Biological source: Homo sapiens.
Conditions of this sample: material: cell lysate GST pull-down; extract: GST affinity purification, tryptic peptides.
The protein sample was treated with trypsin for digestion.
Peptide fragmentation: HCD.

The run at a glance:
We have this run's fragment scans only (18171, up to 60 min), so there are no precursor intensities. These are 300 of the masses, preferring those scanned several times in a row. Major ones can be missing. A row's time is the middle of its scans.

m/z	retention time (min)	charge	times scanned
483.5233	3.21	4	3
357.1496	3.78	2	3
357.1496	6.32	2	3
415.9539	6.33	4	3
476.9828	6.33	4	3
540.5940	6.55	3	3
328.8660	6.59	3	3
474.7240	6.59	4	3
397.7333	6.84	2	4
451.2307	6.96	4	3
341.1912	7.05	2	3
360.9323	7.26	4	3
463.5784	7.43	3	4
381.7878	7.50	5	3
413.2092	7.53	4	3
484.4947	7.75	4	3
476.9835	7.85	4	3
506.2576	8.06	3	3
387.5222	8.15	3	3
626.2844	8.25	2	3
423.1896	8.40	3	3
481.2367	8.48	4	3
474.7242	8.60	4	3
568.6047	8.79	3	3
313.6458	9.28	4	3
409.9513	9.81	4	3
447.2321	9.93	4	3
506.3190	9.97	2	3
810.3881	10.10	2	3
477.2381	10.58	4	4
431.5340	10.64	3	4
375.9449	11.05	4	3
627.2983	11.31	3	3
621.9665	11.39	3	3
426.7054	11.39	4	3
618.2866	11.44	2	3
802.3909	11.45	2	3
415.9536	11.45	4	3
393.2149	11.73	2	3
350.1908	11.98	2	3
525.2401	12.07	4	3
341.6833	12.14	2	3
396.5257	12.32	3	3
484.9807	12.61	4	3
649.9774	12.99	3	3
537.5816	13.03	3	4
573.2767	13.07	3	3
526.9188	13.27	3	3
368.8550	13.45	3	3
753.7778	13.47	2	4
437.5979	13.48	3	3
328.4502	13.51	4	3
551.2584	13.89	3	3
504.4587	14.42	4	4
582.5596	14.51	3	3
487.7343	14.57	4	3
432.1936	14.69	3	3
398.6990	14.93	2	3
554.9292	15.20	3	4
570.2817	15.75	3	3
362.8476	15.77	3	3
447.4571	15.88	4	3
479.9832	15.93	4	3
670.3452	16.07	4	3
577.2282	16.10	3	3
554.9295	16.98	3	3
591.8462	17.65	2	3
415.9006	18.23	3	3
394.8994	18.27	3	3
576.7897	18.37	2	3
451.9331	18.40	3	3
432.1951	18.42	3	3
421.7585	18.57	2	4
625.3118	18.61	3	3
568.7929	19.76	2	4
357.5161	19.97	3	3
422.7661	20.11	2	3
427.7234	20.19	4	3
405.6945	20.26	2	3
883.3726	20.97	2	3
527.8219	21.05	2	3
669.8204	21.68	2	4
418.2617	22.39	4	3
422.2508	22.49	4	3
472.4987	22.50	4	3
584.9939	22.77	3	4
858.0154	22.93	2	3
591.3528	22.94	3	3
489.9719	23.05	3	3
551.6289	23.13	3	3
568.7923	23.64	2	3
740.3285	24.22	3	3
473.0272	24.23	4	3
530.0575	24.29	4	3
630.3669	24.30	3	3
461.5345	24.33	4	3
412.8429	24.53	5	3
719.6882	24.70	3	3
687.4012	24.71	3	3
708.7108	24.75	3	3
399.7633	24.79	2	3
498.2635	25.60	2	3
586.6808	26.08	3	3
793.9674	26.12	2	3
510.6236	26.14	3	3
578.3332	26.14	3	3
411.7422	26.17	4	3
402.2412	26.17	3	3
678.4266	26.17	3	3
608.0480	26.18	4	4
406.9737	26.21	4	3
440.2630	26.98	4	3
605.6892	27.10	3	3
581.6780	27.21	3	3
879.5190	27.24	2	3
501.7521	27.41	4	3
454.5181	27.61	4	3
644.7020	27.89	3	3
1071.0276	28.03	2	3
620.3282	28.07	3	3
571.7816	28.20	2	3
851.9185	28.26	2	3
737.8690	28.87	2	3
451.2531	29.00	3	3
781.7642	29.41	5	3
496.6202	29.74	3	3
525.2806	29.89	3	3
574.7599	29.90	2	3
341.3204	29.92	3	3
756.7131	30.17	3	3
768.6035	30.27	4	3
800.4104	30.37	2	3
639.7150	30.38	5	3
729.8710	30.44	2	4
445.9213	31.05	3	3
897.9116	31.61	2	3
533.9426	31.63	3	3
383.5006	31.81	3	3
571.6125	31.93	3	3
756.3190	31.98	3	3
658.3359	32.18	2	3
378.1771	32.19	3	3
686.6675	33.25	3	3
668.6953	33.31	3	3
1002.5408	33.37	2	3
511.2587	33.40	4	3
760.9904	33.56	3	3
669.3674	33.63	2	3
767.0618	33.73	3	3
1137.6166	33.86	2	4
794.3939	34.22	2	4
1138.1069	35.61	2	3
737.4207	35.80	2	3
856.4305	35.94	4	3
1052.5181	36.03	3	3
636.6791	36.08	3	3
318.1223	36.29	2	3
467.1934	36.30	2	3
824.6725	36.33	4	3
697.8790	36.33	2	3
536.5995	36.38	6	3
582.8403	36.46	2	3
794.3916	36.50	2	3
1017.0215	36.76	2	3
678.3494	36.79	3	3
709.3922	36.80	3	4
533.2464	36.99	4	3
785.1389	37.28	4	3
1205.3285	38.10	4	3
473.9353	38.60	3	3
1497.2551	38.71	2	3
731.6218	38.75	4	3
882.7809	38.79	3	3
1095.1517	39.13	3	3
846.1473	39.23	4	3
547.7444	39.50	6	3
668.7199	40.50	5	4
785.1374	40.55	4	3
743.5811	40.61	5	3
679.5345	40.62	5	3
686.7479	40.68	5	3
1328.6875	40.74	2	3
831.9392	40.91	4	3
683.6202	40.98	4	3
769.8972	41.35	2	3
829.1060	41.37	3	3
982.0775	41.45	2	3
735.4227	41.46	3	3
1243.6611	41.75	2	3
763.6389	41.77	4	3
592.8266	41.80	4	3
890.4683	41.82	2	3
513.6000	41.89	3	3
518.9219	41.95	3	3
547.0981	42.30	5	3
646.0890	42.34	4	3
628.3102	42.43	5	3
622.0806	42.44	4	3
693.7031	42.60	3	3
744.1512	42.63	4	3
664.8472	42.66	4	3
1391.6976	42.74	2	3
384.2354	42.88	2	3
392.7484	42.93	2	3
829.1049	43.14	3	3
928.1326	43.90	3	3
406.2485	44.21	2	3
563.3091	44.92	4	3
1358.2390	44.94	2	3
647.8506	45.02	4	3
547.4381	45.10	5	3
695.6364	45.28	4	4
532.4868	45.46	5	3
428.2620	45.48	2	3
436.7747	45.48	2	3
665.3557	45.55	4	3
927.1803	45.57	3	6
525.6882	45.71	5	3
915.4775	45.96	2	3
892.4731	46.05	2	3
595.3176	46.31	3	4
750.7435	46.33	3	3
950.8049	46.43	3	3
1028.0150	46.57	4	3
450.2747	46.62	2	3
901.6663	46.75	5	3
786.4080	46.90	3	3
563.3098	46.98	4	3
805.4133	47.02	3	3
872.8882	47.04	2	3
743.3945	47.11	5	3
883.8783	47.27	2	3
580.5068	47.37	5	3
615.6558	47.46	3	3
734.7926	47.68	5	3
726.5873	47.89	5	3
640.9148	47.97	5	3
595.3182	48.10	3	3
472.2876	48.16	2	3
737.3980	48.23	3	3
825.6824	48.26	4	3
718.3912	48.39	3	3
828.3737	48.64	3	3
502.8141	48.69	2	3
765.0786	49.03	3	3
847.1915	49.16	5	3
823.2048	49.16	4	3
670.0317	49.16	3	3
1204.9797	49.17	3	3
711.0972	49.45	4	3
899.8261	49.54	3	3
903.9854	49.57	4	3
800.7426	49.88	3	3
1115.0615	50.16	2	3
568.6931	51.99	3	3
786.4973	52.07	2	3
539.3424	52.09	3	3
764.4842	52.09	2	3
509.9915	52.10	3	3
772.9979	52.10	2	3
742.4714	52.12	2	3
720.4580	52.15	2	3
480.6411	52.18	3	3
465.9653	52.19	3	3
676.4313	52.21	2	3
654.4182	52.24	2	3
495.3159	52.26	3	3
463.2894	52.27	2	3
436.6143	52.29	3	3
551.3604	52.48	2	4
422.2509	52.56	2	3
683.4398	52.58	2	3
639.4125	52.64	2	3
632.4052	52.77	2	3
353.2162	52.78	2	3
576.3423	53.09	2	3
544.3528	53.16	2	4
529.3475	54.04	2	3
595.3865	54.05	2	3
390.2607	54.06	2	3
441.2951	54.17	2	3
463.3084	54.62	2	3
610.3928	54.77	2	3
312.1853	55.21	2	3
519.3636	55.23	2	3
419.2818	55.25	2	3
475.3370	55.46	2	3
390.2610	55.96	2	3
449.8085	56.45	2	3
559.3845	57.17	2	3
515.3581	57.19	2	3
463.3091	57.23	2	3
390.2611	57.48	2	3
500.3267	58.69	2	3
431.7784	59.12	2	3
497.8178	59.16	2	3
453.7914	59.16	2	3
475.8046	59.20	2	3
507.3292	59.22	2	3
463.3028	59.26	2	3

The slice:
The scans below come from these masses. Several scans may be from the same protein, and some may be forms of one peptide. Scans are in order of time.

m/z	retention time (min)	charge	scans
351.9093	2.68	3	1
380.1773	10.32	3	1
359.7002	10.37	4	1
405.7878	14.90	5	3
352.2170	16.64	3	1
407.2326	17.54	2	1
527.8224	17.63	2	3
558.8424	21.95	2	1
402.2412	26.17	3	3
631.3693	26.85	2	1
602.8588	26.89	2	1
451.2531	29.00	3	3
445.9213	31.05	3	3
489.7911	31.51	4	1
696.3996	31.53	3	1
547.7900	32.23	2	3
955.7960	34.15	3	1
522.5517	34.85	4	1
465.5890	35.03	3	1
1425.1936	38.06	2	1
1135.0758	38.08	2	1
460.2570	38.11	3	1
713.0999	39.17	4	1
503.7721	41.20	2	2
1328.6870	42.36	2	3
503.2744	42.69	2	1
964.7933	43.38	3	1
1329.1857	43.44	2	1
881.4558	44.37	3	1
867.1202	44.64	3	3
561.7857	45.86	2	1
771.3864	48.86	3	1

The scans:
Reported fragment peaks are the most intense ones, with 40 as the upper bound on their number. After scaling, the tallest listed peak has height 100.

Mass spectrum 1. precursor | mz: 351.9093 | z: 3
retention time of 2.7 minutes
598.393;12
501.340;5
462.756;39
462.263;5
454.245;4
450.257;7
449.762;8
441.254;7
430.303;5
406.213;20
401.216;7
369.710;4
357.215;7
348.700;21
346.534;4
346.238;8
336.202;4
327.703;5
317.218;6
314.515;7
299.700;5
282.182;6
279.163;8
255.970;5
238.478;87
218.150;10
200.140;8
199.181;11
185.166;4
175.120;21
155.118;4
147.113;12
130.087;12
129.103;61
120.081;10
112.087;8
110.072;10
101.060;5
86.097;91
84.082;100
Assigned peaks: immonium K-17 at 84.082, immonium L/I at 86.097, y1-18 at 129.103, y1-17 at 130.087, y1 at 147.113, y6 at 598.393, y2 at 218.150, b2 at 200.140, prec-17^3+ at 346.238, y3 at 317.218, int(PAL) at 282.182, y5 at 501.340, y6^2+ at 299.700, y4 at 430.303
Assignment: KAKKPALVAK [99%]
Source protein: Elongation factor 1-beta (EEF1B2, P24534) (or a close relative)

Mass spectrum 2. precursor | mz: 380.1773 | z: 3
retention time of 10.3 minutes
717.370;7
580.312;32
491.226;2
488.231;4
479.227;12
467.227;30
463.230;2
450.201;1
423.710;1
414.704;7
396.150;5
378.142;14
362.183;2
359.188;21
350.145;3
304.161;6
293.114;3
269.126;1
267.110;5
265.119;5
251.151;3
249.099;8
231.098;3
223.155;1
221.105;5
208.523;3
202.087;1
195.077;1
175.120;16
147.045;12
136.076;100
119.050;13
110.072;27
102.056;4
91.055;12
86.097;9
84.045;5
Assigned peaks: immonium Y at 136.076, y4 at 580.312, y3 at 467.227, immonium H at 110.072, y5^2+ at 359.188, y1 at 175.120, int(EEH-18) at 378.142, y7-18^2+ at 479.227, immonium L/I at 86.097, int(EH-18) at 249.099, y5 at 717.370, y6-18^2+ at 414.704, y2 at 304.161, int(EEH) at 396.150, int(EH) at 267.110, a2 at 265.119, immonium E-18 at 84.045, y7^2+ at 488.231, immonium E at 102.056, b2 at 293.114, int(HL) at 251.151, int(HL-28) at 223.155, y6^2+ at 423.710, y3-17 at 450.201
Assignment: YEEHLYER [99%]
Source protein: Glutathione S-transferase class-mu 26 kDa isozyme (P08515, Schistosoma japonicum)

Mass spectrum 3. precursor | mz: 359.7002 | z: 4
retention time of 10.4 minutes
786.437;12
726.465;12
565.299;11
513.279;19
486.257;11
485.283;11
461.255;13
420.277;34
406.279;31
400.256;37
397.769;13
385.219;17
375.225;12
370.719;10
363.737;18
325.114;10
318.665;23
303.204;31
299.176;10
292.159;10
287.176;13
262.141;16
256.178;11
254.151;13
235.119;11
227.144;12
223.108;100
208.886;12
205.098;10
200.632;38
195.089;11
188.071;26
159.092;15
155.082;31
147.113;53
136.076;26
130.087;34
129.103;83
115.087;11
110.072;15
Assigned peaks: a2 at 223.108, y1-18 at 129.103, y1 at 147.113, y4^2+ at 200.632, y4 at 400.256, y1-17 at 130.087, y3 at 303.204, immonium Y at 136.076, int(PGV) at 254.151
Assignment: SYEKEKASLPGVK [90%]
Source protein: Elongation factor 1-beta (EEF1B2, P24534)

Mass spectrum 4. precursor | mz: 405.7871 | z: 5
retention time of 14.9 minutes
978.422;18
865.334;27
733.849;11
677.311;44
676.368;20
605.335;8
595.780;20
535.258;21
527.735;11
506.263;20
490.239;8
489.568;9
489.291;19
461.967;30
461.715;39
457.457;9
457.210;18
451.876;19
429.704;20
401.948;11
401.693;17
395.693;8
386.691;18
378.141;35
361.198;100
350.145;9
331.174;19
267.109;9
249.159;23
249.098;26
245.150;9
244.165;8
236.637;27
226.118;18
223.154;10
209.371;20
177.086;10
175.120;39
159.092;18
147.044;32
Assigned peaks: y2 at 361.198, y10^2+ at 677.311, y1 at 175.120, y3-17^2+ at 236.637, int(EH-18) at 249.098, y12^3+ at 535.258, y9^2+ at 595.780, y5^2+ at 331.174, y10^3+ at 451.876, y3 at 489.291, immonium W at 159.092, y6-18^2+ at 386.691, y11^2+ at 733.849, y3^2+ at 245.150, int(EH) at 267.109, y11^3+ at 489.568, y6^2+ at 395.693
Assignment: YEEHLYERDEGDKWR [99%]
Source protein: Glutathione S-transferase class-mu 26 kDa isozyme (P08515, Schistosoma japonicum)

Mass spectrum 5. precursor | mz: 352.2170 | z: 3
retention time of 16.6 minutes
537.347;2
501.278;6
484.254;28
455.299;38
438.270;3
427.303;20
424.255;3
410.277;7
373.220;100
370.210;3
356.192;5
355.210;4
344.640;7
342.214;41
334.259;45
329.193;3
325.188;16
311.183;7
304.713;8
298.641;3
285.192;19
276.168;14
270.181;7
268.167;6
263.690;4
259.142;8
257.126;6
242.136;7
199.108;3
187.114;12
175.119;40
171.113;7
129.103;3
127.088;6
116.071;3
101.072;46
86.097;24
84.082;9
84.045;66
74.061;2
Assigned peaks: y3 at 373.220, immonium Q-17 at 84.045, immonium Q at 101.072, b3 at 342.214, y1 at 175.119, b4 at 455.299, y4-17 at 484.254, immonium L/I at 86.097, a4 at 427.303, b2 at 285.192, b3-17 at 325.188, y2 at 276.168, y3^2+ at 187.114, immonium K-17 at 84.082, y2-17 at 259.142, y4-18^2+ at 242.136, int(GLV) at 270.181, int(GL) at 171.113, b2-17 at 268.167, y4 at 501.278, y3-17 at 356.192, y3-18 at 355.210, a1 at 129.103, int(PT) at 199.108, b4-17 at 438.270, immonium T at 74.061
Assignment: (carb)-IKGLVQPTR [85%]; alternatively IK(carb)GLVQPTR [5%]
Source protein: Glutathione S-transferase class-mu 26 kDa isozyme (P08515, Schistosoma japonicum)

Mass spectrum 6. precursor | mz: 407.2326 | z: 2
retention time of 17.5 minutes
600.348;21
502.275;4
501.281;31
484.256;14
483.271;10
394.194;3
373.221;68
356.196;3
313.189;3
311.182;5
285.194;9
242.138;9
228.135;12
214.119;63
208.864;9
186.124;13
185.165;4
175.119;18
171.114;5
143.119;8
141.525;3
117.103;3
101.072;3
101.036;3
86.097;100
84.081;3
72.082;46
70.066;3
Against scan 5, the neutral mass is about 241.18 Da lighter. Recurring here: scan 5's y1, y3 and y4. Shifted by that mass: scan 5's b3 to 101.036 (b1 here), b4 to 214.119 (b2 here).
Assigned peaks: immonium L/I at 86.097, y3 at 373.221, b2 at 214.119, immonium V at 72.082, y4 at 501.281, y5 at 600.348, y1 at 175.119, y4-17 at 484.256, a2 at 186.124, int(VQ) at 228.135, y4-18 at 483.271, y4-18^2+ at 242.138, a3 at 285.194, y3-17 at 356.196, b3 at 313.189, immonium P at 70.066, immonium Q at 101.072, b1 at 101.036
Assignment: (carb)-GLVQPTR [85%]
Source protein: Glutathione S-transferase class-mu 26 kDa isozyme (P08515, Schistosoma japonicum)

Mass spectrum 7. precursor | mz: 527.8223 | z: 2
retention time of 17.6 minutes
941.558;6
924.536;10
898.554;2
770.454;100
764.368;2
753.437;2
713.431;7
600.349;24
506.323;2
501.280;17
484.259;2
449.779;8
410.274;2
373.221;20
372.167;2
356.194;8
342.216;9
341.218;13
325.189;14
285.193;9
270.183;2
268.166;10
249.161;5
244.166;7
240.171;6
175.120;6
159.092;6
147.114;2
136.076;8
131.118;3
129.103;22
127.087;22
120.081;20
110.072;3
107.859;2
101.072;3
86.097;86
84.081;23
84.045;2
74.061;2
Same neutral mass as scan 5, at another charge. Recurring here: scan 5's b2, b3, y1, y3 and y4.
Assigned peaks: y7 at 770.454, immonium L/I at 86.097, y5 at 600.349, immonium K-17 at 84.081, a1 at 129.103, y3 at 373.221, y4 at 501.280, b3-17 at 325.189, int(LVQ) at 341.218, b2-17 at 268.166, b2 at 285.193, b3 at 342.216, y3-17 at 356.194, y8^2+ at 449.779, y6 at 713.431, y1 at 175.120, immonium Q at 101.072, immonium Q-17 at 84.045, immonium T at 74.061, y8 at 898.554, int(GLV) at 270.183
Assignment: (carb)-IKGLVQPTR [50%]; alternatively IK(carb)GLVQPTR [40%]
Source protein: Glutathione S-transferase class-mu 26 kDa isozyme (P08515, Schistosoma japonicum)

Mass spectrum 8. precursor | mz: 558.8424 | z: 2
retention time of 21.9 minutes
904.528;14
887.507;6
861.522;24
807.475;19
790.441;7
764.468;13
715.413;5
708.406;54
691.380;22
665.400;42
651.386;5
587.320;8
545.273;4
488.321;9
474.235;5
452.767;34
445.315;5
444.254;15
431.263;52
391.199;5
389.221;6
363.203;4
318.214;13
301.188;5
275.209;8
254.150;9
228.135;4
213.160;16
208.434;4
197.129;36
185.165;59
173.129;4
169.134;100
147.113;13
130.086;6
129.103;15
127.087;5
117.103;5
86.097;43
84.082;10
Assigned peaks: int(VP-28) at 169.134, a2 at 185.165, y6 at 708.406, immonium L/I at 86.097, int(VP) at 197.129, y8^2+ at 452.767, y6-17 at 691.380, y7 at 807.475, b2 at 213.160, y1-18 at 129.103, y8-17^2+ at 444.254, y8 at 904.528, y1 at 147.113, y2 at 318.214, immonium K-17 at 84.082, int(PVG) at 254.150, y4 at 488.321, int(PVGYGI) at 587.320, y7-17 at 790.441, y8-17 at 887.507, y1-17 at 130.086, y2-17 at 301.188, int(GYGI) at 391.199, int(PVGYG) at 474.235, y5 at 651.386
Assignment: LVPVGYGIK(carb)K [90%]
Source protein: Elongation factor 1-beta (EEF1B2, P24534)

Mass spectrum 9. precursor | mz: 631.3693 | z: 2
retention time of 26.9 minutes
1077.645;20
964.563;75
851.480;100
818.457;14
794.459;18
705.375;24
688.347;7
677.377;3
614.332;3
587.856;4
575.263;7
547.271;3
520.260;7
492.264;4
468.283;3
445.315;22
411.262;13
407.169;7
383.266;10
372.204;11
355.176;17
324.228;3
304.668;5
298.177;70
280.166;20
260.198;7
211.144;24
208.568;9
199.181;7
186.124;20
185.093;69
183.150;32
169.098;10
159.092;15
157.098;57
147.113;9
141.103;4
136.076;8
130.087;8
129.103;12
Assigned peaks: y6 at 851.480, y7 at 964.563, b3 at 298.177, b2 at 185.093, a2 at 157.098, int(PI-28) at 183.150, int(PI) at 211.144, y3 at 445.315, y8 at 1077.645, b3-18 at 280.166, y5 at 794.459, immonium W at 159.092, b4 at 411.262, y1-18 at 129.103, int(WK(cam)) at 372.204, a4 at 383.266, y1 at 147.113, y1-17 at 130.087, immonium Y at 136.076, int(LGYW) at 520.260, y2 at 260.198, y9^2+ at 587.856, b5 at 468.283, int(PIL) at 324.228
Assignment: SPILGYWK(cam)IK [90%]
Source protein: Glutathione S-transferase class-mu 26 kDa isozyme (P08515, Schistosoma japonicum)

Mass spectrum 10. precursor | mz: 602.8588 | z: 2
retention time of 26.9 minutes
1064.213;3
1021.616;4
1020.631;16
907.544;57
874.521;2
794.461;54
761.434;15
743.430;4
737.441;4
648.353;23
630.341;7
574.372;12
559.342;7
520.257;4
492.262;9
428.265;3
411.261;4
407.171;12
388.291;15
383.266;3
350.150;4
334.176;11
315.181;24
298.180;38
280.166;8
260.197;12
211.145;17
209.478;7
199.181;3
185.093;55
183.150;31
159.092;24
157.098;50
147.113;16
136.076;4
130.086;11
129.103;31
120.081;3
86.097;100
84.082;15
Relative to scan 9, the neutral mass is about 57.02 Da lighter. The peaks in common include scan 9's b2, b3, b4, y1 and y2. Shifted by that mass: that scan's y3 to 388.291, y5 to 737.441, y6 to 794.461, y7 to 907.544, y8 to 1020.631.
Assigned peaks: immonium L/I at 86.097, y7 at 907.544, b2 at 185.093, y6 at 794.461, a2 at 157.098, b3 at 298.180, int(PI-28) at 183.150, y1-18 at 129.103, immonium W at 159.092, int(WK) at 315.181, int(PI) at 211.145, y1 at 147.113, y8 at 1020.631, y3 at 388.291, immonium K-17 at 84.082, y4 at 574.372, y2 at 260.197, int(GYW) at 407.171, int(LGY) at 334.176, y1-17 at 130.086, b3-18 at 280.166, y9^2+ at 559.342, b4 at 411.261, int(LGYW) at 520.257, y5 at 737.441, immonium Y at 136.076, int(YW) at 350.150, a4 at 383.266, int(WKI) at 428.265
Assignment: SPILGYWKIK [99%]
Source protein: Glutathione S-transferase class-mu 26 kDa isozyme (P08515, Schistosoma japonicum)

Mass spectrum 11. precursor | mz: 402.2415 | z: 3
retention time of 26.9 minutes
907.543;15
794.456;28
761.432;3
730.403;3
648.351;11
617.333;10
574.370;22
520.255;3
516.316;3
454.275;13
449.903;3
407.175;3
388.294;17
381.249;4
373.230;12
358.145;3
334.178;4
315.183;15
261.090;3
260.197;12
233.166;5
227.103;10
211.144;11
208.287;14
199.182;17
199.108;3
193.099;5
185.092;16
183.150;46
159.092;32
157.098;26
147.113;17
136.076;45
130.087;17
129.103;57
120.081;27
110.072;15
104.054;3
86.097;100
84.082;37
The same neutral mass as scan 10, at another charge and at about the same time. Recurring here: scan 10's b2, y1, y2, y3, y4, y6 and y7.
Assigned peaks: immonium L/I at 86.097, y1-18 at 129.103, int(PI-28) at 183.150, immonium Y at 136.076, immonium K-17 at 84.082, immonium W at 159.092, y6 at 794.456, a2 at 157.098, y4 at 574.370, y1 at 147.113, y3 at 388.294, y1-17 at 130.087, b2 at 185.092, y7 at 907.543, int(WK) at 315.183, y7^2+ at 454.275, y9^3+ at 373.230, y2 at 260.197, int(PI) at 211.144, int(PILG) at 381.249, int(LGY) at 334.178, int(LGYW) at 520.255, int(GYW) at 407.175
Assignment: SPILGYWKIK [99%]
Source protein: Glutathione S-transferase class-mu 26 kDa isozyme (P08515, Schistosoma japonicum)

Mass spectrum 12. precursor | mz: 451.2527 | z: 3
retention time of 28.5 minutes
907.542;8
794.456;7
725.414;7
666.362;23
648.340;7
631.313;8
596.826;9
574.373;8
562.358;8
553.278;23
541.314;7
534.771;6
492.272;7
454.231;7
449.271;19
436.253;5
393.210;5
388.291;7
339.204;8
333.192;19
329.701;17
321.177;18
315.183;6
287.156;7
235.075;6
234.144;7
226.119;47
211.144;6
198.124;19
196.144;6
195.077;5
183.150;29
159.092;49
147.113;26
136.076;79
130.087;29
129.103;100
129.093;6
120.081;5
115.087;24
Relative to scan 10, this peptide measures about 147.03 Da heavier. The peaks in common include that scan's y1, y3, y4, y6 and y7.
Assigned peaks: y1-18 at 129.103, immonium Y at 136.076, immonium W at 159.092, y1-17 at 130.087, y1 at 147.113, y7 at 907.542, y4 at 574.373, y3 at 388.291, y6 at 794.456, b2 at 235.075
Assignment: M(ox)SPILGYWKIK [99%]
Source protein: Glutathione S-transferase class-mu 26 kDa isozyme (P08515, Schistosoma japonicum)

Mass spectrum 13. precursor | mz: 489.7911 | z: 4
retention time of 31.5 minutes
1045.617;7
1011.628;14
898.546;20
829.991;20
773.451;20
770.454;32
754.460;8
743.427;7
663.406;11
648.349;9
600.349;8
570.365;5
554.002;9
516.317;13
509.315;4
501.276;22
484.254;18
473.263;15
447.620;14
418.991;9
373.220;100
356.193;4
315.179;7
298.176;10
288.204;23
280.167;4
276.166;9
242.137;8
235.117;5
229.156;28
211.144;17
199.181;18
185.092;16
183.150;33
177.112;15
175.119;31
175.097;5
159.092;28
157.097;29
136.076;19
Against scan 10, this peptide measures about 751.43 Da heavier. Shared peaks include scan 10's b2 and b3. Moved by the same mass: scan 10's y1 to 898.546 (y8 here), y2 to 1011.628 (y9 here).
Assigned peaks: y3 at 373.220, int(PI-28) at 183.150, y7 at 770.454, y1 at 175.119, a2 at 157.097, immonium W at 159.092, y4 at 501.276, y13^2+ at 773.451, y14^2+ at 829.991, y8 at 898.546, immonium Y at 136.076, y4-17 at 484.254, int(PI) at 211.144, b2 at 185.092, b8^2+ at 473.263, y9 at 1011.628, y11^2+ at 663.406, b3 at 298.176, y2 at 276.166, y5 at 600.349, y4-18^2+ at 242.137, y10^2+ at 570.365, b3-18 at 280.167, y3-17 at 356.193
Assignment: SPILGYWKIKGLVQPTR [99%]
Source protein: Glutathione S-transferase class-mu 26 kDa isozyme (P08515, Schistosoma japonicum)

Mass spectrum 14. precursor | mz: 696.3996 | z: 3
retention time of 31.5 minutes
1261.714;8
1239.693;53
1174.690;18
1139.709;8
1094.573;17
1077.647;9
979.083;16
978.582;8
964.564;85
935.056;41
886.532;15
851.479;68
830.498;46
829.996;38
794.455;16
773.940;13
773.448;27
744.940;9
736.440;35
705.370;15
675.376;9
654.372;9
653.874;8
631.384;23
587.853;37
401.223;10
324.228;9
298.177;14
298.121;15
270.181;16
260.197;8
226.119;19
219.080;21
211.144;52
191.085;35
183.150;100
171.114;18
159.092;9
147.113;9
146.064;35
Assigned peaks: y14^2+ iso1 at 830.498, y16^2+ at 935.056, y14^2+ at 829.996, a2 at 191.085, y13^2+ at 773.448, b2 at 219.080, int(GLV) at 270.181, y17^2+ iso1 at 979.083, y15^2+ at 886.532, b3-18 at 298.121, int(SPI) at 298.177, y12^2+ at 744.940, immonium W at 159.092, int(PIL) at 324.228, y17^2+ at 978.582, y10 at 1139.709
Assignment: MSPILGYWKIKGLVQPTR [90%]
Source protein: Glutathione S-transferase class-mu 26 kDa isozyme (P08515, Schistosoma japonicum)

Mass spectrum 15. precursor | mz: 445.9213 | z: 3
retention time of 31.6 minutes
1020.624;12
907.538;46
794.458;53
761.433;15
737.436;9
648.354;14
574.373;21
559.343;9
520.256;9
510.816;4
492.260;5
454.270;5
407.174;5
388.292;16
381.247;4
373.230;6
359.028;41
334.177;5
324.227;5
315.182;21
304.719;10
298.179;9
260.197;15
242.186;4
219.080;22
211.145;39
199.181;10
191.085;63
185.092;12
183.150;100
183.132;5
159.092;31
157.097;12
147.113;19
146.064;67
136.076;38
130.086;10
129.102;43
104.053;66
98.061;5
Relative to scan 12, the neutral mass is about 15.99 Da lighter. Recurring here: scan 12's y1, y3, y4, y6 and y7. Shifted by that mass: scan 12's b2 to 219.080.
Assigned peaks: int(PI-28) at 183.150, immonium M at 104.053, a2 at 191.085, y6 at 794.458, y7 at 907.538, y1-18 at 129.102, int(PI) at 211.145, immonium Y at 136.076, immonium W at 159.092, b2 at 219.080, int(WK) at 315.182, y4 at 574.373, y1 at 147.113, y3 at 388.292, y2 at 260.197, y8 at 1020.624, int(SP) at 185.092, int(SP-28) at 157.097, y1-17 at 130.086, int(SPI) at 298.179, y5 at 737.436, y9^2+ at 559.343, int(LGYW) at 520.256, y9^3+ at 373.230, int(LGY) at 334.177, int(GYW) at 407.174, y7^2+ at 454.270, int(PIL) at 324.227, y2-18 at 242.186, int(PILG) at 381.247, y8^2+ at 510.816
Assignment: MSPILGYWKIK [99%]
Source protein: Glutathione S-transferase class-mu 26 kDa isozyme (P08515, Schistosoma japonicum)

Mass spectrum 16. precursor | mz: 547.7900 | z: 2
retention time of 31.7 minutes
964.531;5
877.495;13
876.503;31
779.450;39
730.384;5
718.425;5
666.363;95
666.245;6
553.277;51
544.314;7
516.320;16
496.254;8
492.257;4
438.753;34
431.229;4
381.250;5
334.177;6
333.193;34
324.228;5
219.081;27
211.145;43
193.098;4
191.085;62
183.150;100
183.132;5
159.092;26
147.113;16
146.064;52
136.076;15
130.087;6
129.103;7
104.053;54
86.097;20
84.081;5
Relative to scan 15, the neutral mass is about 241.18 Da lighter. The peaks in common include that scan's b2 and y1. Moved by the same mass: that scan's y4 to 333.193 (y2 here), y5 to 496.254 (y3 here), y6 to 553.277 (y4 here), y7 to 666.363 (y5 here), y8 to 779.450 (y6 here).
Assigned peaks: int(PI-28) at 183.150, y5 at 666.363, a2 at 191.085, immonium M at 104.053, y4 at 553.277, int(PI) at 211.145, y6 at 779.450, y7^2+ at 438.753, y2 at 333.193, y7 at 876.503, b2 at 219.081, immonium W at 159.092, immonium L/I at 86.097, y1 at 147.113, immonium Y at 136.076, y3 at 496.254, y1-18 at 129.103, int(PILGY) at 544.314, int(LGY) at 334.177, y1-17 at 130.087, immonium K-17 at 84.081, int(PIL) at 324.228, int(PILG) at 381.250
Assignment: MSPILGYWK [99%]
Source protein: Glutathione S-transferase class-mu 26 kDa isozyme (P08515, Schistosoma japonicum)

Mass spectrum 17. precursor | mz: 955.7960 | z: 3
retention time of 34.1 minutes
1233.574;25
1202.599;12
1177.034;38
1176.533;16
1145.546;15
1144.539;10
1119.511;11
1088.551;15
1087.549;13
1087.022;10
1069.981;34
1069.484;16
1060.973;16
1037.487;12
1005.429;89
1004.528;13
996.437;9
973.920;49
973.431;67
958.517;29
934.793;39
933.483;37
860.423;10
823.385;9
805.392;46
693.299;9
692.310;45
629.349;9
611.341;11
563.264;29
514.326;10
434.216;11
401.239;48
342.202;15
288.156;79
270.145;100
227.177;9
Assigned peaks: b3-18 at 270.145, y16^2+ at 1005.429, b3 at 288.156, y16-64^2+ at 973.431, b4 at 401.239, y6 at 805.392, y5 at 692.310, y19^2+ iso1 at 1177.034, y7 at 933.483, y17^2+ iso1 at 1069.981, y4 at 563.264, y17-17^2+ at 1060.973, y19^2+ at 1176.533, y17^2+ at 1069.484, int(LLD) at 342.202, y8 at 1004.528, b19^2+ at 1087.549, y17-64^2+ at 1037.487, y3 at 434.216, b6-18 at 611.341, y19-64^2+ at 1144.539, b5 at 514.326, y16-18^2+ at 996.437, int(IL) at 227.177, b6 at 629.349
Assignment: SSILLDVKPWDDETDM(ox)AKLEEC(cam)VR [95%]
Source protein: Elongation factor 1-beta (EEF1B2, P24534)

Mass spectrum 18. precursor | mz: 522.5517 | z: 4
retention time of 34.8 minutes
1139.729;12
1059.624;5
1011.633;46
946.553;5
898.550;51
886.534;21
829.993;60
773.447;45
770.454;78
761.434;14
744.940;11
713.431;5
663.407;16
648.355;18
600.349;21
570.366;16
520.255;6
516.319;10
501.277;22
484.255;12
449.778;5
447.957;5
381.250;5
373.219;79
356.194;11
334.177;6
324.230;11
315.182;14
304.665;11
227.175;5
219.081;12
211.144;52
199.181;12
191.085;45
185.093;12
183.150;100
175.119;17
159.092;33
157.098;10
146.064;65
The same neutral mass as scan 14, in a different charge state, but 3 min later. Shared peaks include scan 14's b2, y10, y12^2+, y13^2+, y14^2+ and y15^2+.
Assigned peaks: int(PI-28) at 183.150, y3 at 373.219, y7 at 770.454, y14^2+ at 829.993, int(PI) at 211.144, y8 at 898.550, y9 at 1011.633, a2 at 191.085, y13^2+ at 773.447, immonium W at 159.092, y4 at 501.277, y5 at 600.349, y15^2+ at 886.534, y1 at 175.119, y11^2+ at 663.407, y10^2+ at 570.366, int(WK) at 315.182, int(IL-28) at 199.181, y4-17 at 484.255, b2 at 219.081, y10 at 1139.729, int(SP) at 185.093, y12^2+ at 744.940, y3-17 at 356.194, int(PIL) at 324.230, int(SP-28) at 157.098, int(LGY) at 334.177, int(LGYW) at 520.255, int(IL) at 227.175, int(PILG) at 381.250, y6 at 713.431, y8^2+ at 449.778
Assignment: MSPILGYWKIKGLVQPTR [99%]
Source protein: Glutathione S-transferase class-mu 26 kDa isozyme (P08515, Schistosoma japonicum)

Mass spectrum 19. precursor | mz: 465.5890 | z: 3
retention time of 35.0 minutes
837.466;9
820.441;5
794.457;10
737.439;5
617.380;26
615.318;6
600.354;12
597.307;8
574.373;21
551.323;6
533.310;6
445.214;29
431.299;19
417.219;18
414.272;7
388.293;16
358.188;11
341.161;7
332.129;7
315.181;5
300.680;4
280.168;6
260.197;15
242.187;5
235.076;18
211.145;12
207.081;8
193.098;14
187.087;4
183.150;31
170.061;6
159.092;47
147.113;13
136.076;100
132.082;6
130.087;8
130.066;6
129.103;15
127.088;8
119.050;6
Relative to scan 12, this peptide measures about 43.01 Da heavier. The peaks in common include that scan's b2 and y1. Shifted by that mass: scan 12's y3 to 431.299, y4 to 617.380, y6 to 837.466.
Assigned peaks: immonium Y at 136.076, immonium W at 159.092, int(PI-28) at 183.150, b4 at 445.214, y4 at 617.380, y3 at 431.299, a4 at 417.219, b2 at 235.076, y1-18 at 129.103, y2 at 260.197, y1 at 147.113, y4-17 at 600.354, int(PI) at 211.145, int(WK(carb)) at 358.188, y6 at 837.466, y1-17 at 130.087, b6-18 at 597.307, a2 at 207.081, y3-17 at 414.272, b3 at 332.129, b6-64 at 551.323, b6 at 615.318, y6-17 at 820.441, y2-18 at 242.187, y4-17^2+ at 300.680
Assignment: M(ox)SPILGYWK(carb)IK [90%]
Source protein: Glutathione S-transferase class-mu 26 kDa isozyme (P08515, Schistosoma japonicum)

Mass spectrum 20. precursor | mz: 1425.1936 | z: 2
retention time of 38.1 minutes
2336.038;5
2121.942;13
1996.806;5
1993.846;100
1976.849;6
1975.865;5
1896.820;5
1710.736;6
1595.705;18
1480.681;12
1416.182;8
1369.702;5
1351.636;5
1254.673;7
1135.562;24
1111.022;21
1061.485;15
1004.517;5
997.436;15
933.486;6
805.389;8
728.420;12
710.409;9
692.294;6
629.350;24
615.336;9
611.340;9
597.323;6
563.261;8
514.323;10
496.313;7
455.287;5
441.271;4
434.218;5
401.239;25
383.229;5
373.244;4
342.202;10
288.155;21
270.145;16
Against scan 17, this peptide measures about 15.99 Da lighter. Recurring here: that scan's b4, b5, b6, y3, y4, y6, y7 and y8. Moved by the same mass, divided by the ion's charge: scan 17's y16^2+ to 997.436, y17^2+ to 1061.485.
Assigned peaks: b4 at 401.239, y9 at 1135.562, b6 at 629.350, y18^2+ at 1111.022, b3 at 288.155, y13 at 1595.705, b3-18 at 270.145, y17^2+ at 1061.485, y16^2+ at 997.436, y17 at 2121.942, y12 at 1480.681, b7 at 728.420, b5 at 514.323, int(LLD) at 342.202, b7-18 at 710.409, b6-18 at 611.340, y4 at 563.261, y6 at 805.389, prec-18^2+ at 1416.182, b11 at 1254.673, b5-18 at 496.313, y14 at 1710.736, y16-17 at 1976.849, y7 at 933.486, b4-18 at 383.229, y11 at 1351.636, int(ILLD) at 455.287, y19 at 2336.038, y8 at 1004.517, y16-18 at 1975.865, y15 at 1896.820, y3 at 434.218, b12 at 1369.702, int(LLDV) at 441.271, a4 at 373.244
Assignment: SSILLDVKPWDDETDMAKLEEC(cam)VR [99%]
Source protein: Elongation factor 1-beta (EEF1B2, P24534)

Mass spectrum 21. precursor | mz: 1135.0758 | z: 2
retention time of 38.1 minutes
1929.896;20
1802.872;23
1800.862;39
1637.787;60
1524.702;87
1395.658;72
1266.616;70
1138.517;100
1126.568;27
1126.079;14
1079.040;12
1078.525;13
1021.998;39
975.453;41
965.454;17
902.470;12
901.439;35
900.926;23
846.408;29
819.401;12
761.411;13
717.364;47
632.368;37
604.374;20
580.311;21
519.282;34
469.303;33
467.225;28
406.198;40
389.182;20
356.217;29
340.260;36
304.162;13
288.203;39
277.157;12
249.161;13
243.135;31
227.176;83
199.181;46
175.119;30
Compared with scan 2, the neutral mass is about 1130.63 Da heavier. Shared peaks include scan 2's y1, y2, y3, y4 and y5.
Assigned peaks: y8 at 1138.517, y11 at 1524.702, b2 at 227.176, y10 at 1395.658, y9 at 1266.616, y12 at 1637.787, y5 at 717.364, a2 at 199.181, y7 at 975.453, int(LEY) at 406.198, y13 at 1800.862, y15^2+ at 1021.998, b5 at 632.368, b3 at 340.260, int(LLEY) at 519.282, b4 at 469.303, int(LE) at 243.135, y1 at 175.119, int(LLE) at 356.217, y6 at 846.408, y3 at 467.225, prec-17^2+ at 1126.568, y13^2+ at 900.926, y4 at 580.311, y14 at 1929.896, a5 at 604.374, y14^2+ at 965.454, prec-18^2+ at 1126.079, y16^2+ at 1078.525, y2 at 304.162, int(YL-28) at 249.161, int(YL) at 277.157, y12^2+ at 819.401
Assignment: LLLEYLEEKYEEHLYER [99%]
Source protein: Glutathione S-transferase class-mu 26 kDa isozyme (P08515, Schistosoma japonicum)

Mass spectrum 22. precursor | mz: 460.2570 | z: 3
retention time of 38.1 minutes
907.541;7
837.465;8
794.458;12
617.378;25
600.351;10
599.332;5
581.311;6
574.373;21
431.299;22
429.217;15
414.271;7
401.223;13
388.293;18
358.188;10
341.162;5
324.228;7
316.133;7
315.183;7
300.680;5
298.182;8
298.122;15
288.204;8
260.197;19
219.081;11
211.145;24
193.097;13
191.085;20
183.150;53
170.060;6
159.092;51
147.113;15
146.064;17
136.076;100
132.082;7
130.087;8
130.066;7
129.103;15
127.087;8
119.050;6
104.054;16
Against scan 19, this peptide measures about 16.00 Da lighter. Shared peaks include scan 19's y1, y2, y3, y4 and y6. Moved by the same mass: scan 19's b2 to 219.081, b3 to 316.133, b4 to 429.217.
Assigned peaks: immonium Y at 136.076, int(PI-28) at 183.150, immonium W at 159.092, y4 at 617.378, int(PI) at 211.145, y3 at 431.299, a2 at 191.085, y2 at 260.197, immonium M at 104.054, y1 at 147.113, y1-18 at 129.103, b3-18 at 298.122, b4 at 429.217, a4 at 401.223, b2 at 219.081, y4-17 at 600.351, int(WK(carb)) at 358.188, y6 at 837.465, y1-17 at 130.087, b3 at 316.133, int(PIL) at 324.228, y3-17 at 414.271, b6-18 at 581.311, y4-17^2+ at 300.680
Assignment: MSPILGYWK(carb)IK [90%]
Source protein: Glutathione S-transferase class-mu 26 kDa isozyme (P08515, Schistosoma japonicum)

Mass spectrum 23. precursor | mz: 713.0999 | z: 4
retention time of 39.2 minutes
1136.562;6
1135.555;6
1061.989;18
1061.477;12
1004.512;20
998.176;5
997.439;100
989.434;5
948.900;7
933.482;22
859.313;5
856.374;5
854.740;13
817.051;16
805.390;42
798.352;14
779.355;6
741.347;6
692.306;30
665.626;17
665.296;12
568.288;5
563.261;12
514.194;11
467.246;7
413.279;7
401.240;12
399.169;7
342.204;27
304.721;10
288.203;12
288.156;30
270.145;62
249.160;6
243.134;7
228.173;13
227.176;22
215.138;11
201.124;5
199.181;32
The same neutral mass as scan 20, at another charge. The peaks in common include scan 20's b4, y4, y6, y7, y8, y9, y16^2+ and y17^2+.
Assigned peaks: y16^2+ at 997.439, b3-18 at 270.145, y6 at 805.390, int(IL-28) at 199.181, y5 at 692.306, b3 at 288.156, int(LLD) at 342.204, int(IL) at 227.176, y7 at 933.482, y8 at 1004.512, y16^3+ iso1 at 665.626, y20^3+ at 817.051, y13^2+ at 798.352, int(VK) at 228.173, y21^3+ at 854.740, b4 at 401.240, y16^3+ at 665.296, y17^2+ at 1061.477, y4 at 563.261, int(PWDD) at 514.194, int(LE-28) at 215.138, y7^2+ at 467.246, int(LE) at 243.134, int(PWD) at 399.169, y15^2+ at 948.900, y9 iso1 at 1136.562, y19^3+ at 779.355, y9 at 1135.555, b13-17^2+ at 741.347, y9^2+ at 568.288, int(SI) at 201.124
Assignment: SSILLDVKPWDDETDMAKLEEC(cam)VR [99%]
Source protein: Elongation factor 1-beta (EEF1B2, P24534)

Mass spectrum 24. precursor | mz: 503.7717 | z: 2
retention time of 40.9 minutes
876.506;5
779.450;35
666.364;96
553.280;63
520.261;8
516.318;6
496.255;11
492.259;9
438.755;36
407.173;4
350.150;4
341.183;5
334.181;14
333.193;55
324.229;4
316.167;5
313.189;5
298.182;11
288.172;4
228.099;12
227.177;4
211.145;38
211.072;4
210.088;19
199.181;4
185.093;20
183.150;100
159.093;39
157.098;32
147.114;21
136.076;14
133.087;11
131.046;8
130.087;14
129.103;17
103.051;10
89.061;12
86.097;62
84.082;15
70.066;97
Against scan 16, this peptide measures about 88.04 Da lighter. Recurring here: that scan's y1, y2, y3, y4, y5, y6, y7 and y7^2+. Shifted by that mass: scan 16's b2 to 131.046 (b1 here).
Assigned peaks: int(PI-28) at 183.150, immonium P at 70.066, y5 at 666.364, y4 at 553.280, immonium L/I at 86.097, y2 at 333.193, immonium W at 159.093, int(PI) at 211.145, y7^2+ at 438.755, y6 at 779.450, y1 at 147.114, b2-18 at 210.088, y1-18 at 129.103, immonium K-17 at 84.082, immonium Y at 136.076, int(LGY) at 334.181, y1-17 at 130.087, b2 at 228.099, y3 at 496.255, a1 at 103.051, b1 at 131.046, int(LGYW) at 520.261, y2-17 at 316.167, b3 at 341.183, y7 at 876.506, a3 at 313.189, int(PIL) at 324.229, int(GYW) at 407.173, int(YW) at 350.150, int(IL-28) at 199.181, int(IL) at 227.177
Assignment: (carb)-SPILGYWK [90%]
Source protein: Glutathione S-transferase class-mu 26 kDa isozyme (P08515, Schistosoma japonicum)

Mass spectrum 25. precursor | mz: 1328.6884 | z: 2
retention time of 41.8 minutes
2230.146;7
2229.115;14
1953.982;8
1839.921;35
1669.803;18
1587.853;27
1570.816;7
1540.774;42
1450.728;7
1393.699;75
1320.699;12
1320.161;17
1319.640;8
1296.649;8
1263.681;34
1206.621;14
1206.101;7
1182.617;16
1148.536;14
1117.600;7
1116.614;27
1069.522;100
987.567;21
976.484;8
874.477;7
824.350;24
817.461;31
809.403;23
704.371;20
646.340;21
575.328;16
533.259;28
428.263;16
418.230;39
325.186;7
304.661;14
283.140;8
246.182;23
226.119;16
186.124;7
Assigned peaks: y9 at 1069.522, y12 at 1393.699, y13 at 1540.774, y4 at 418.230, y16 at 1839.921, b10 at 1263.681, b6 at 817.461, y5 at 533.259, b13 at 1587.853, b9 at 1116.614, y2 at 246.182, y7 at 809.403, b8 at 987.567, y6 at 646.340, b5 at 704.371, y14 at 1669.803, prec-17^2+ at 1320.161, b4 at 575.328, y10 at 1182.617, b3 at 428.263, y19 at 2229.115, y11 at 1296.649, b2-17 at 283.140, b13-17 at 1570.816, b7 at 874.477, int(PNL) at 325.186, b20^2+ at 1206.101
Assignment: (cam)-NKKFELGLEFPNLPYYIDGDVK [55%]; alternatively NK(cam)KFELGLEFPNLPYYIDGDVK [10%]; alternatively NKK(cam)FELGLEFPNLPYYIDGDVK [5%]
Source protein: Glutathione S-transferase class-mu 26 kDa isozyme (P08515, Schistosoma japonicum), if the peptide is right

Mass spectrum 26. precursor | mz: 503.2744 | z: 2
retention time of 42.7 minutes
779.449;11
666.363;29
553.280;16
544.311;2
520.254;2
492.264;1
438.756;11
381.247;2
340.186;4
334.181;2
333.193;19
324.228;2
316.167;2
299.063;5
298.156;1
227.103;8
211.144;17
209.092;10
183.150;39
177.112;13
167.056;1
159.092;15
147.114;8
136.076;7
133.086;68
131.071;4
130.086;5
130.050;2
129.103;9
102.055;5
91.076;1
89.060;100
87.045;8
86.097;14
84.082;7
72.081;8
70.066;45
Against scan 24, this peptide measures about 0.99 Da lighter. Shared peaks include scan 24's y1, y2, y4, y5, y6 and y7^2+. Moved by the same mass: that scan's b1 to 130.050, b2 to 227.103, b3 to 340.186.
Assigned peaks: immonium P at 70.066, int(PI-28) at 183.150, y5 at 666.363, y2 at 333.193, int(PI) at 211.144, y4 at 553.280, immonium W at 159.092, immonium L/I at 86.097, y6 at 779.449, y7^2+ at 438.756, b2-18 at 209.092, y1-18 at 129.103, b2 at 227.103, y1 at 147.114, immonium Y at 136.076, immonium K-17 at 84.082, a1 at 102.055, y1-17 at 130.086, b3 at 340.186, int(PILGY) at 544.311, y2-17 at 316.167, int(PIL) at 324.228, int(LGYW) at 520.254, b1 at 130.050
Assignment: (ac)-SPILGYWK [99%]
Source protein: Glutathione S-transferase class-mu 26 kDa isozyme (P08515, Schistosoma japonicum)

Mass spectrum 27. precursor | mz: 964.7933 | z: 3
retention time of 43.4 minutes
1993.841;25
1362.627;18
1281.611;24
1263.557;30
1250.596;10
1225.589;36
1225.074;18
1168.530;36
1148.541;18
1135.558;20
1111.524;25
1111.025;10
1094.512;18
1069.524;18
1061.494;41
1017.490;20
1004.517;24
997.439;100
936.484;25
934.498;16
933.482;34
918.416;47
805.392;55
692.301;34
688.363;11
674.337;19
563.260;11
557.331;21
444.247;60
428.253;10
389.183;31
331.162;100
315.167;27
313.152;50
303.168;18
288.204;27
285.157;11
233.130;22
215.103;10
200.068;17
Against scan 20, the neutral mass is about 42.99 Da heavier. Recurring here: that scan's y4, y6, y7, y8, y9, y16^2+, y17^2+ and y18^2+.
Assigned peaks: y16^2+ at 997.439, b3 at 331.162, b4 at 444.247, y6 at 805.392, b3-18 at 313.152, y17^2+ at 1061.494, y19^2+ at 1168.530, y5 at 692.301, y7 at 933.482, y16 at 1993.841, y18^2+ iso1 at 1111.524, y8 at 1004.517, y21^2+ at 1281.611, b5 at 557.331, y9 at 1135.558, y20^2+ at 1225.074, a3 at 303.168, b2-18 at 200.068, y4 at 563.260, y10 at 1250.596, int(DV) at 215.103, y18^2+ at 1111.025
Assignment: (carb)-SSILLDVKPWDDETDMAKLEEC(cam)VR [90%]
Source protein: Elongation factor 1-beta (EEF1B2, P24534)

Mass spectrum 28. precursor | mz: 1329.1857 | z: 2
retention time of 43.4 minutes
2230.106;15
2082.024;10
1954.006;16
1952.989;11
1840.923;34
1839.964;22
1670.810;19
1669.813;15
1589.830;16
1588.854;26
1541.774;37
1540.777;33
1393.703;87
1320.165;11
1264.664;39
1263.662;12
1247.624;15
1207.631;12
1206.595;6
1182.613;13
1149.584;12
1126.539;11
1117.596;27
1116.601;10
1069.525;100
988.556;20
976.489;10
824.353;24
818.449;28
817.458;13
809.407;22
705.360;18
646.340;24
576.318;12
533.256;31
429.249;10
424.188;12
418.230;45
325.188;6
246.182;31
Assigned peaks: y9 at 1069.525, y12 at 1393.703, y4 at 418.230, b10 at 1264.664, y13 iso1 at 1541.774, y13 at 1540.777, y2 at 246.182, y5 at 533.256, b6 at 818.449, b9 at 1117.596, b13 at 1588.854, y6 at 646.340, y7 at 809.407, b8 at 988.556, y14 iso1 at 1670.810, b5 at 705.360, y17 iso1 at 1954.006, y14 at 1669.813, b10-17 at 1247.624, y10 at 1182.613, b4 at 576.318, int(PYY) at 424.188, y21-17^2+ at 1263.662, prec-18^2+ at 1320.165, y17 at 1952.989, b3 at 429.249, y18 at 2082.024, int(PNL) at 325.188, b20^2+ at 1206.595
Assignment: NK(cm)KFELGLEFPNLPYYIDGDVK [35%]; alternatively NKK(cm)FELGLEFPNLPYYIDGDVK [35%]
Source protein: Glutathione S-transferase class-mu 26 kDa isozyme (P08515, Schistosoma japonicum), if the peptide is right

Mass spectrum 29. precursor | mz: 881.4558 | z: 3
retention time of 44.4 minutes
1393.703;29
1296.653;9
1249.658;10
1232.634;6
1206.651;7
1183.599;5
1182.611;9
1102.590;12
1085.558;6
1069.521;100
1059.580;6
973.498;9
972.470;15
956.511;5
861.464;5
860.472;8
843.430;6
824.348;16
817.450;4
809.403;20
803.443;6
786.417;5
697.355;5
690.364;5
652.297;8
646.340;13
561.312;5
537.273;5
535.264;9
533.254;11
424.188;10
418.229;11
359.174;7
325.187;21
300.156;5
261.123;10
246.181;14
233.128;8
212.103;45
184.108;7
Assigned peaks: y9 at 1069.521, int(PN) at 212.103, y12 at 1393.703, int(PNL) at 325.187, y7 at 809.403, y8 at 972.470, y2 at 246.181, y6 at 646.340, b9 at 1102.590, y4 at 418.229, y5 at 533.254, int(PY) at 261.123, int(PYY) at 424.188, b10 at 1249.658, y10 at 1182.611, y11 at 1296.653, y9^2+ at 535.264, int(PY-28) at 233.128, int(PYYID) at 652.297, b7 at 860.472, int(PN-28) at 184.108, int(FPN) at 359.174, b9-17 at 1085.558, b6 at 803.443, b7-17 at 843.430, b10-17 at 1232.634, y12^2+ at 697.355, b5 at 690.364, b6-17 at 786.417, b8-17 at 956.511, b4 at 561.312, int(LPYY) at 537.273, int(ELG) at 300.156
Assignment: NKK(carb)FELGLEFPNLPYYIDGDVK [45%]; alternatively NK(carb)KFELGLEFPNLPYYIDGDVK [40%]; alternatively (carb)-NKKFELGLEFPNLPYYIDGDVK [5%]
Source protein: Glutathione S-transferase class-mu 26 kDa isozyme (P08515, Schistosoma japonicum)

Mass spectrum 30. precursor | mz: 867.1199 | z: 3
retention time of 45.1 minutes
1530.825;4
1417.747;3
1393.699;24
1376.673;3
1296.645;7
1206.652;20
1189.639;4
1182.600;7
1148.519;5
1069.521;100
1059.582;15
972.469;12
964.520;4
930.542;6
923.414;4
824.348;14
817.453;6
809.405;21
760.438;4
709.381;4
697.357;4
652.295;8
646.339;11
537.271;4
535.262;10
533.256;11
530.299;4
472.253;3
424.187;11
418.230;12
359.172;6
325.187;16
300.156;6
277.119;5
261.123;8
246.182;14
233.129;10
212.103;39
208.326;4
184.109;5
Assigned peaks: y9 at 1069.521, int(PN) at 212.103, y12 at 1393.699, y7 at 809.405, b10 at 1206.652, int(PNL) at 325.187, b9 at 1059.582, y2 at 246.182, y8 at 972.469, y4 at 418.230, y6 at 646.339, y5 at 533.256, int(PYY) at 424.187, y9^2+ at 535.262, int(PY-28) at 233.129, int(PY) at 261.123, int(PYYID) at 652.295, y11 at 1296.645, y10 at 1182.600, int(FPN) at 359.172, b8 at 930.542, int(ELG) at 300.156, b7 at 817.453, int(PN-28) at 184.109, int(FE) at 277.119, b13 at 1530.825, b6 at 760.438, b12^2+ at 709.381, y12^2+ at 697.357, int(LPYY) at 537.271, b9^2+ at 530.299, int(FPNL) at 472.253, y12-17 at 1376.673, b12 at 1417.747
Assignment: NKKFELGLEFPNLPYYIDGDVK [99%]
Source protein: Glutathione S-transferase class-mu 26 kDa isozyme (P08515, Schistosoma japonicum)

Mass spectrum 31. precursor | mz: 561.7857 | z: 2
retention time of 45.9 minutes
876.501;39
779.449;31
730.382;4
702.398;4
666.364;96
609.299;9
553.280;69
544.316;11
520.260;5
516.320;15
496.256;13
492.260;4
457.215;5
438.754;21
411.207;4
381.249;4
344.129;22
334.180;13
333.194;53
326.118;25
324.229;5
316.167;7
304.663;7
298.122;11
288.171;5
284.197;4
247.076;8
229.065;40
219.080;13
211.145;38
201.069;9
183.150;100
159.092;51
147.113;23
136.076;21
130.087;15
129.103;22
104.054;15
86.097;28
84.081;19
Against scan 16, this peptide measures about 27.99 Da heavier. Shared peaks include scan 16's y1, y2, y3, y4, y5, y6, y7 and y7^2+. Moved by the same mass: that scan's b2 to 247.076.
Assigned peaks: int(PI-28) at 183.150, y5 at 666.364, y4 at 553.280, y2 at 333.194, immonium W at 159.092, b2-18 at 229.065, y7 at 876.501, int(PI) at 211.145, y6 at 779.449, immonium L/I at 86.097, b3-18 at 326.118, y1 at 147.113, b3 at 344.129, y1-18 at 129.103, immonium Y at 136.076, y7^2+ at 438.754, immonium K-17 at 84.081, y1-17 at 130.087, immonium M at 104.054, y3 at 496.256, int(LGY) at 334.180, a2 at 219.080, int(PILGY) at 544.316, b2 at 247.076, y2-17 at 316.167, b4 at 457.215, int(PIL) at 324.229, int(LGYW) at 520.260, int(PILG) at 381.249, int(ILG) at 284.197
Assignment: (fo)-MSPILGYWK [75%]; alternatively MS(fo)PILGYWK [10%]
Source protein: Glutathione S-transferase class-mu 26 kDa isozyme (P08515, Schistosoma japonicum)

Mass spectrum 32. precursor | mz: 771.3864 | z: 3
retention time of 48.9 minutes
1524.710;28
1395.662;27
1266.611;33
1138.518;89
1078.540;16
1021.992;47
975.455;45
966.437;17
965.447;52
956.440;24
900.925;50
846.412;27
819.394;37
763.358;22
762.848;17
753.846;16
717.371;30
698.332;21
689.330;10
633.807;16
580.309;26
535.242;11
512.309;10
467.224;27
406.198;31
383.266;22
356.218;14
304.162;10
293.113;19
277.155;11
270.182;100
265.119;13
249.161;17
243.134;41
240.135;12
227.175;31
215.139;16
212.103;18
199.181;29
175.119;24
Against scan 21, the neutral mass is about 43.00 Da heavier. Shared peaks include that scan's y9, y10, y11, y12^2+, y13^2+, y14^2+, y15^2+ and y16^2+. Moved by the same mass: that scan's b2 to 270.182, b3 to 383.266, b4 to 512.309.
Assigned peaks: b2 at 270.182, y8 at 1138.518, y14^2+ at 965.447, y13^2+ at 900.925, y15^2+ at 1021.992, y7 at 975.455, int(LE) at 243.134, y12^2+ at 819.394, y9 at 1266.611, int(LL) at 227.175, int(LEY) at 406.198, y5 at 717.371, int(LL-28) at 199.181, y11 at 1524.710, y10 at 1395.662, y3 at 467.224, y6 at 846.412, y4 at 580.309, y1 at 175.119, y14-18^2+ at 956.440, b3 at 383.266, y10^2+ at 698.332, int(EY) at 293.113, y11^2+ at 762.848, int(YL-28) at 249.161, y9^2+ at 633.807, y16^2+ at 1078.540, y11-18^2+ at 753.846, int(LE-28) at 215.139, int(LLE) at 356.218, int(EY-28) at 265.119, int(YL) at 277.155, int(EYLE) at 535.242, y10-18^2+ at 689.330, y2 at 304.162, b4 at 512.309
Assignment: (carb)-LLLEYLEEKYEEHLYER [80%]
Source protein: Glutathione S-transferase class-mu 26 kDa isozyme (P08515, Schistosoma japonicum), if the peptide is right

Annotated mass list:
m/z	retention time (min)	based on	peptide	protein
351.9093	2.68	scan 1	KAKKPALVAK	EEF1B2 (or a close relative)
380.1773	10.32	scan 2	YEEHLYER	Glutathione S-transferase class-mu 26 kDa isozyme (P08515)
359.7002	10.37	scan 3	SYEKEKASLPGVK	EEF1B2
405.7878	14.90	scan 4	YEEHLYERDEGDKWR	Glutathione S-transferase class-mu 26 kDa isozyme (P08515)
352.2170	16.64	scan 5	(carb)-IKGLVQPTR (site uncertain)	Glutathione S-transferase class-mu 26 kDa isozyme (P08515)
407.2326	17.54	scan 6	(carb)-GLVQPTR	Glutathione S-transferase class-mu 26 kDa isozyme (P08515)
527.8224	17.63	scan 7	(carb)-IKGLVQPTR (site uncertain)	Glutathione S-transferase class-mu 26 kDa isozyme (P08515)
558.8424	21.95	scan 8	LVPVGYGIK(carb)K	EEF1B2
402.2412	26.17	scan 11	SPILGYWKIK	Glutathione S-transferase class-mu 26 kDa isozyme (P08515)
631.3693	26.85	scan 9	SPILGYWK(cam)IK	Glutathione S-transferase class-mu 26 kDa isozyme (P08515)
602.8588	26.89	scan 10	SPILGYWKIK	Glutathione S-transferase class-mu 26 kDa isozyme (P08515)
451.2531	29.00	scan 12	M(ox)SPILGYWKIK	Glutathione S-transferase class-mu 26 kDa isozyme (P08515)
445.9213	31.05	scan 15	MSPILGYWKIK	Glutathione S-transferase class-mu 26 kDa isozyme (P08515)
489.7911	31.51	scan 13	SPILGYWKIKGLVQPTR	Glutathione S-transferase class-mu 26 kDa isozyme (P08515)
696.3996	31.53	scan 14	MSPILGYWKIKGLVQPTR	Glutathione S-transferase class-mu 26 kDa isozyme (P08515)
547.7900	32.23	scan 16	MSPILGYWK	Glutathione S-transferase class-mu 26 kDa isozyme (P08515)
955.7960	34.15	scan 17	SSILLDVKPWDDETDM(ox)AKLEEC(cam)VR	EEF1B2
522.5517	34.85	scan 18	MSPILGYWKIKGLVQPTR	Glutathione S-transferase class-mu 26 kDa isozyme (P08515)
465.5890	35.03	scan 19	M(ox)SPILGYWK(carb)IK	Glutathione S-transferase class-mu 26 kDa isozyme (P08515)
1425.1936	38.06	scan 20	SSILLDVKPWDDETDMAKLEEC(cam)VR	EEF1B2
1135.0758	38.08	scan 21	LLLEYLEEKYEEHLYER	Glutathione S-transferase class-mu 26 kDa isozyme (P08515)
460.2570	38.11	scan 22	MSPILGYWK(carb)IK	Glutathione S-transferase class-mu 26 kDa isozyme (P08515)
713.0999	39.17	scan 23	SSILLDVKPWDDETDMAKLEEC(cam)VR	EEF1B2
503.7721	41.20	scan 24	(carb)-SPILGYWK	Glutathione S-transferase class-mu 26 kDa isozyme (P08515)
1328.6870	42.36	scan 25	(cam)-NKKFELGLEFPNLPYYIDGDVK (uncertain)	Glutathione S-transferase class-mu 26 kDa isozyme (P08515), if the peptide is right
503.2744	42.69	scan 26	(ac)-SPILGYWK	Glutathione S-transferase class-mu 26 kDa isozyme (P08515)
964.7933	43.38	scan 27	(carb)-SSILLDVKPWDDETDMAKLEEC(cam)VR	EEF1B2
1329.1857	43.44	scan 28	NK(cm)KFELGLEFPNLPYYIDGDVK (only a guess)	Glutathione S-transferase class-mu 26 kDa isozyme (P08515), if the peptide is right
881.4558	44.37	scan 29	NKK(carb)FELGLEFPNLPYYIDGDVK (site uncertain)	Glutathione S-transferase class-mu 26 kDa isozyme (P08515)
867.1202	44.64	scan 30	NKKFELGLEFPNLPYYIDGDVK	Glutathione S-transferase class-mu 26 kDa isozyme (P08515)
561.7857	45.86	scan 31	(fo)-MSPILGYWK (site uncertain)	Glutathione S-transferase class-mu 26 kDa isozyme (P08515)
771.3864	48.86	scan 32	(carb)-LLLEYLEEKYEEHLYER (uncertain)	Glutathione S-transferase class-mu 26 kDa isozyme (P08515), if the peptide is right

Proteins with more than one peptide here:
- Scans 1, 3, 8, 17, 20, 23 and 27: 4 peptides of Elongation factor 1-beta (EEF1B2, P24534). These scans cover residues 61-73, 130-163 and 177-186 of its 225 residues. 1 of the peptides could also come from a close relative.
- Scans 2, 4, 5, 6, 7, 9, 10, 11, 12, 13, 14, 15, 16, 18, 19, 21, 22, 24, 26, 29, 30 and 31: 12 peptides of Glutathione S-transferase class-mu 26 kDa isozyme (P08515, Schistosoma japonicum). These scans cover residues 1-64 of its 218 residues. Scans 25, 28 and 32 may belong here too.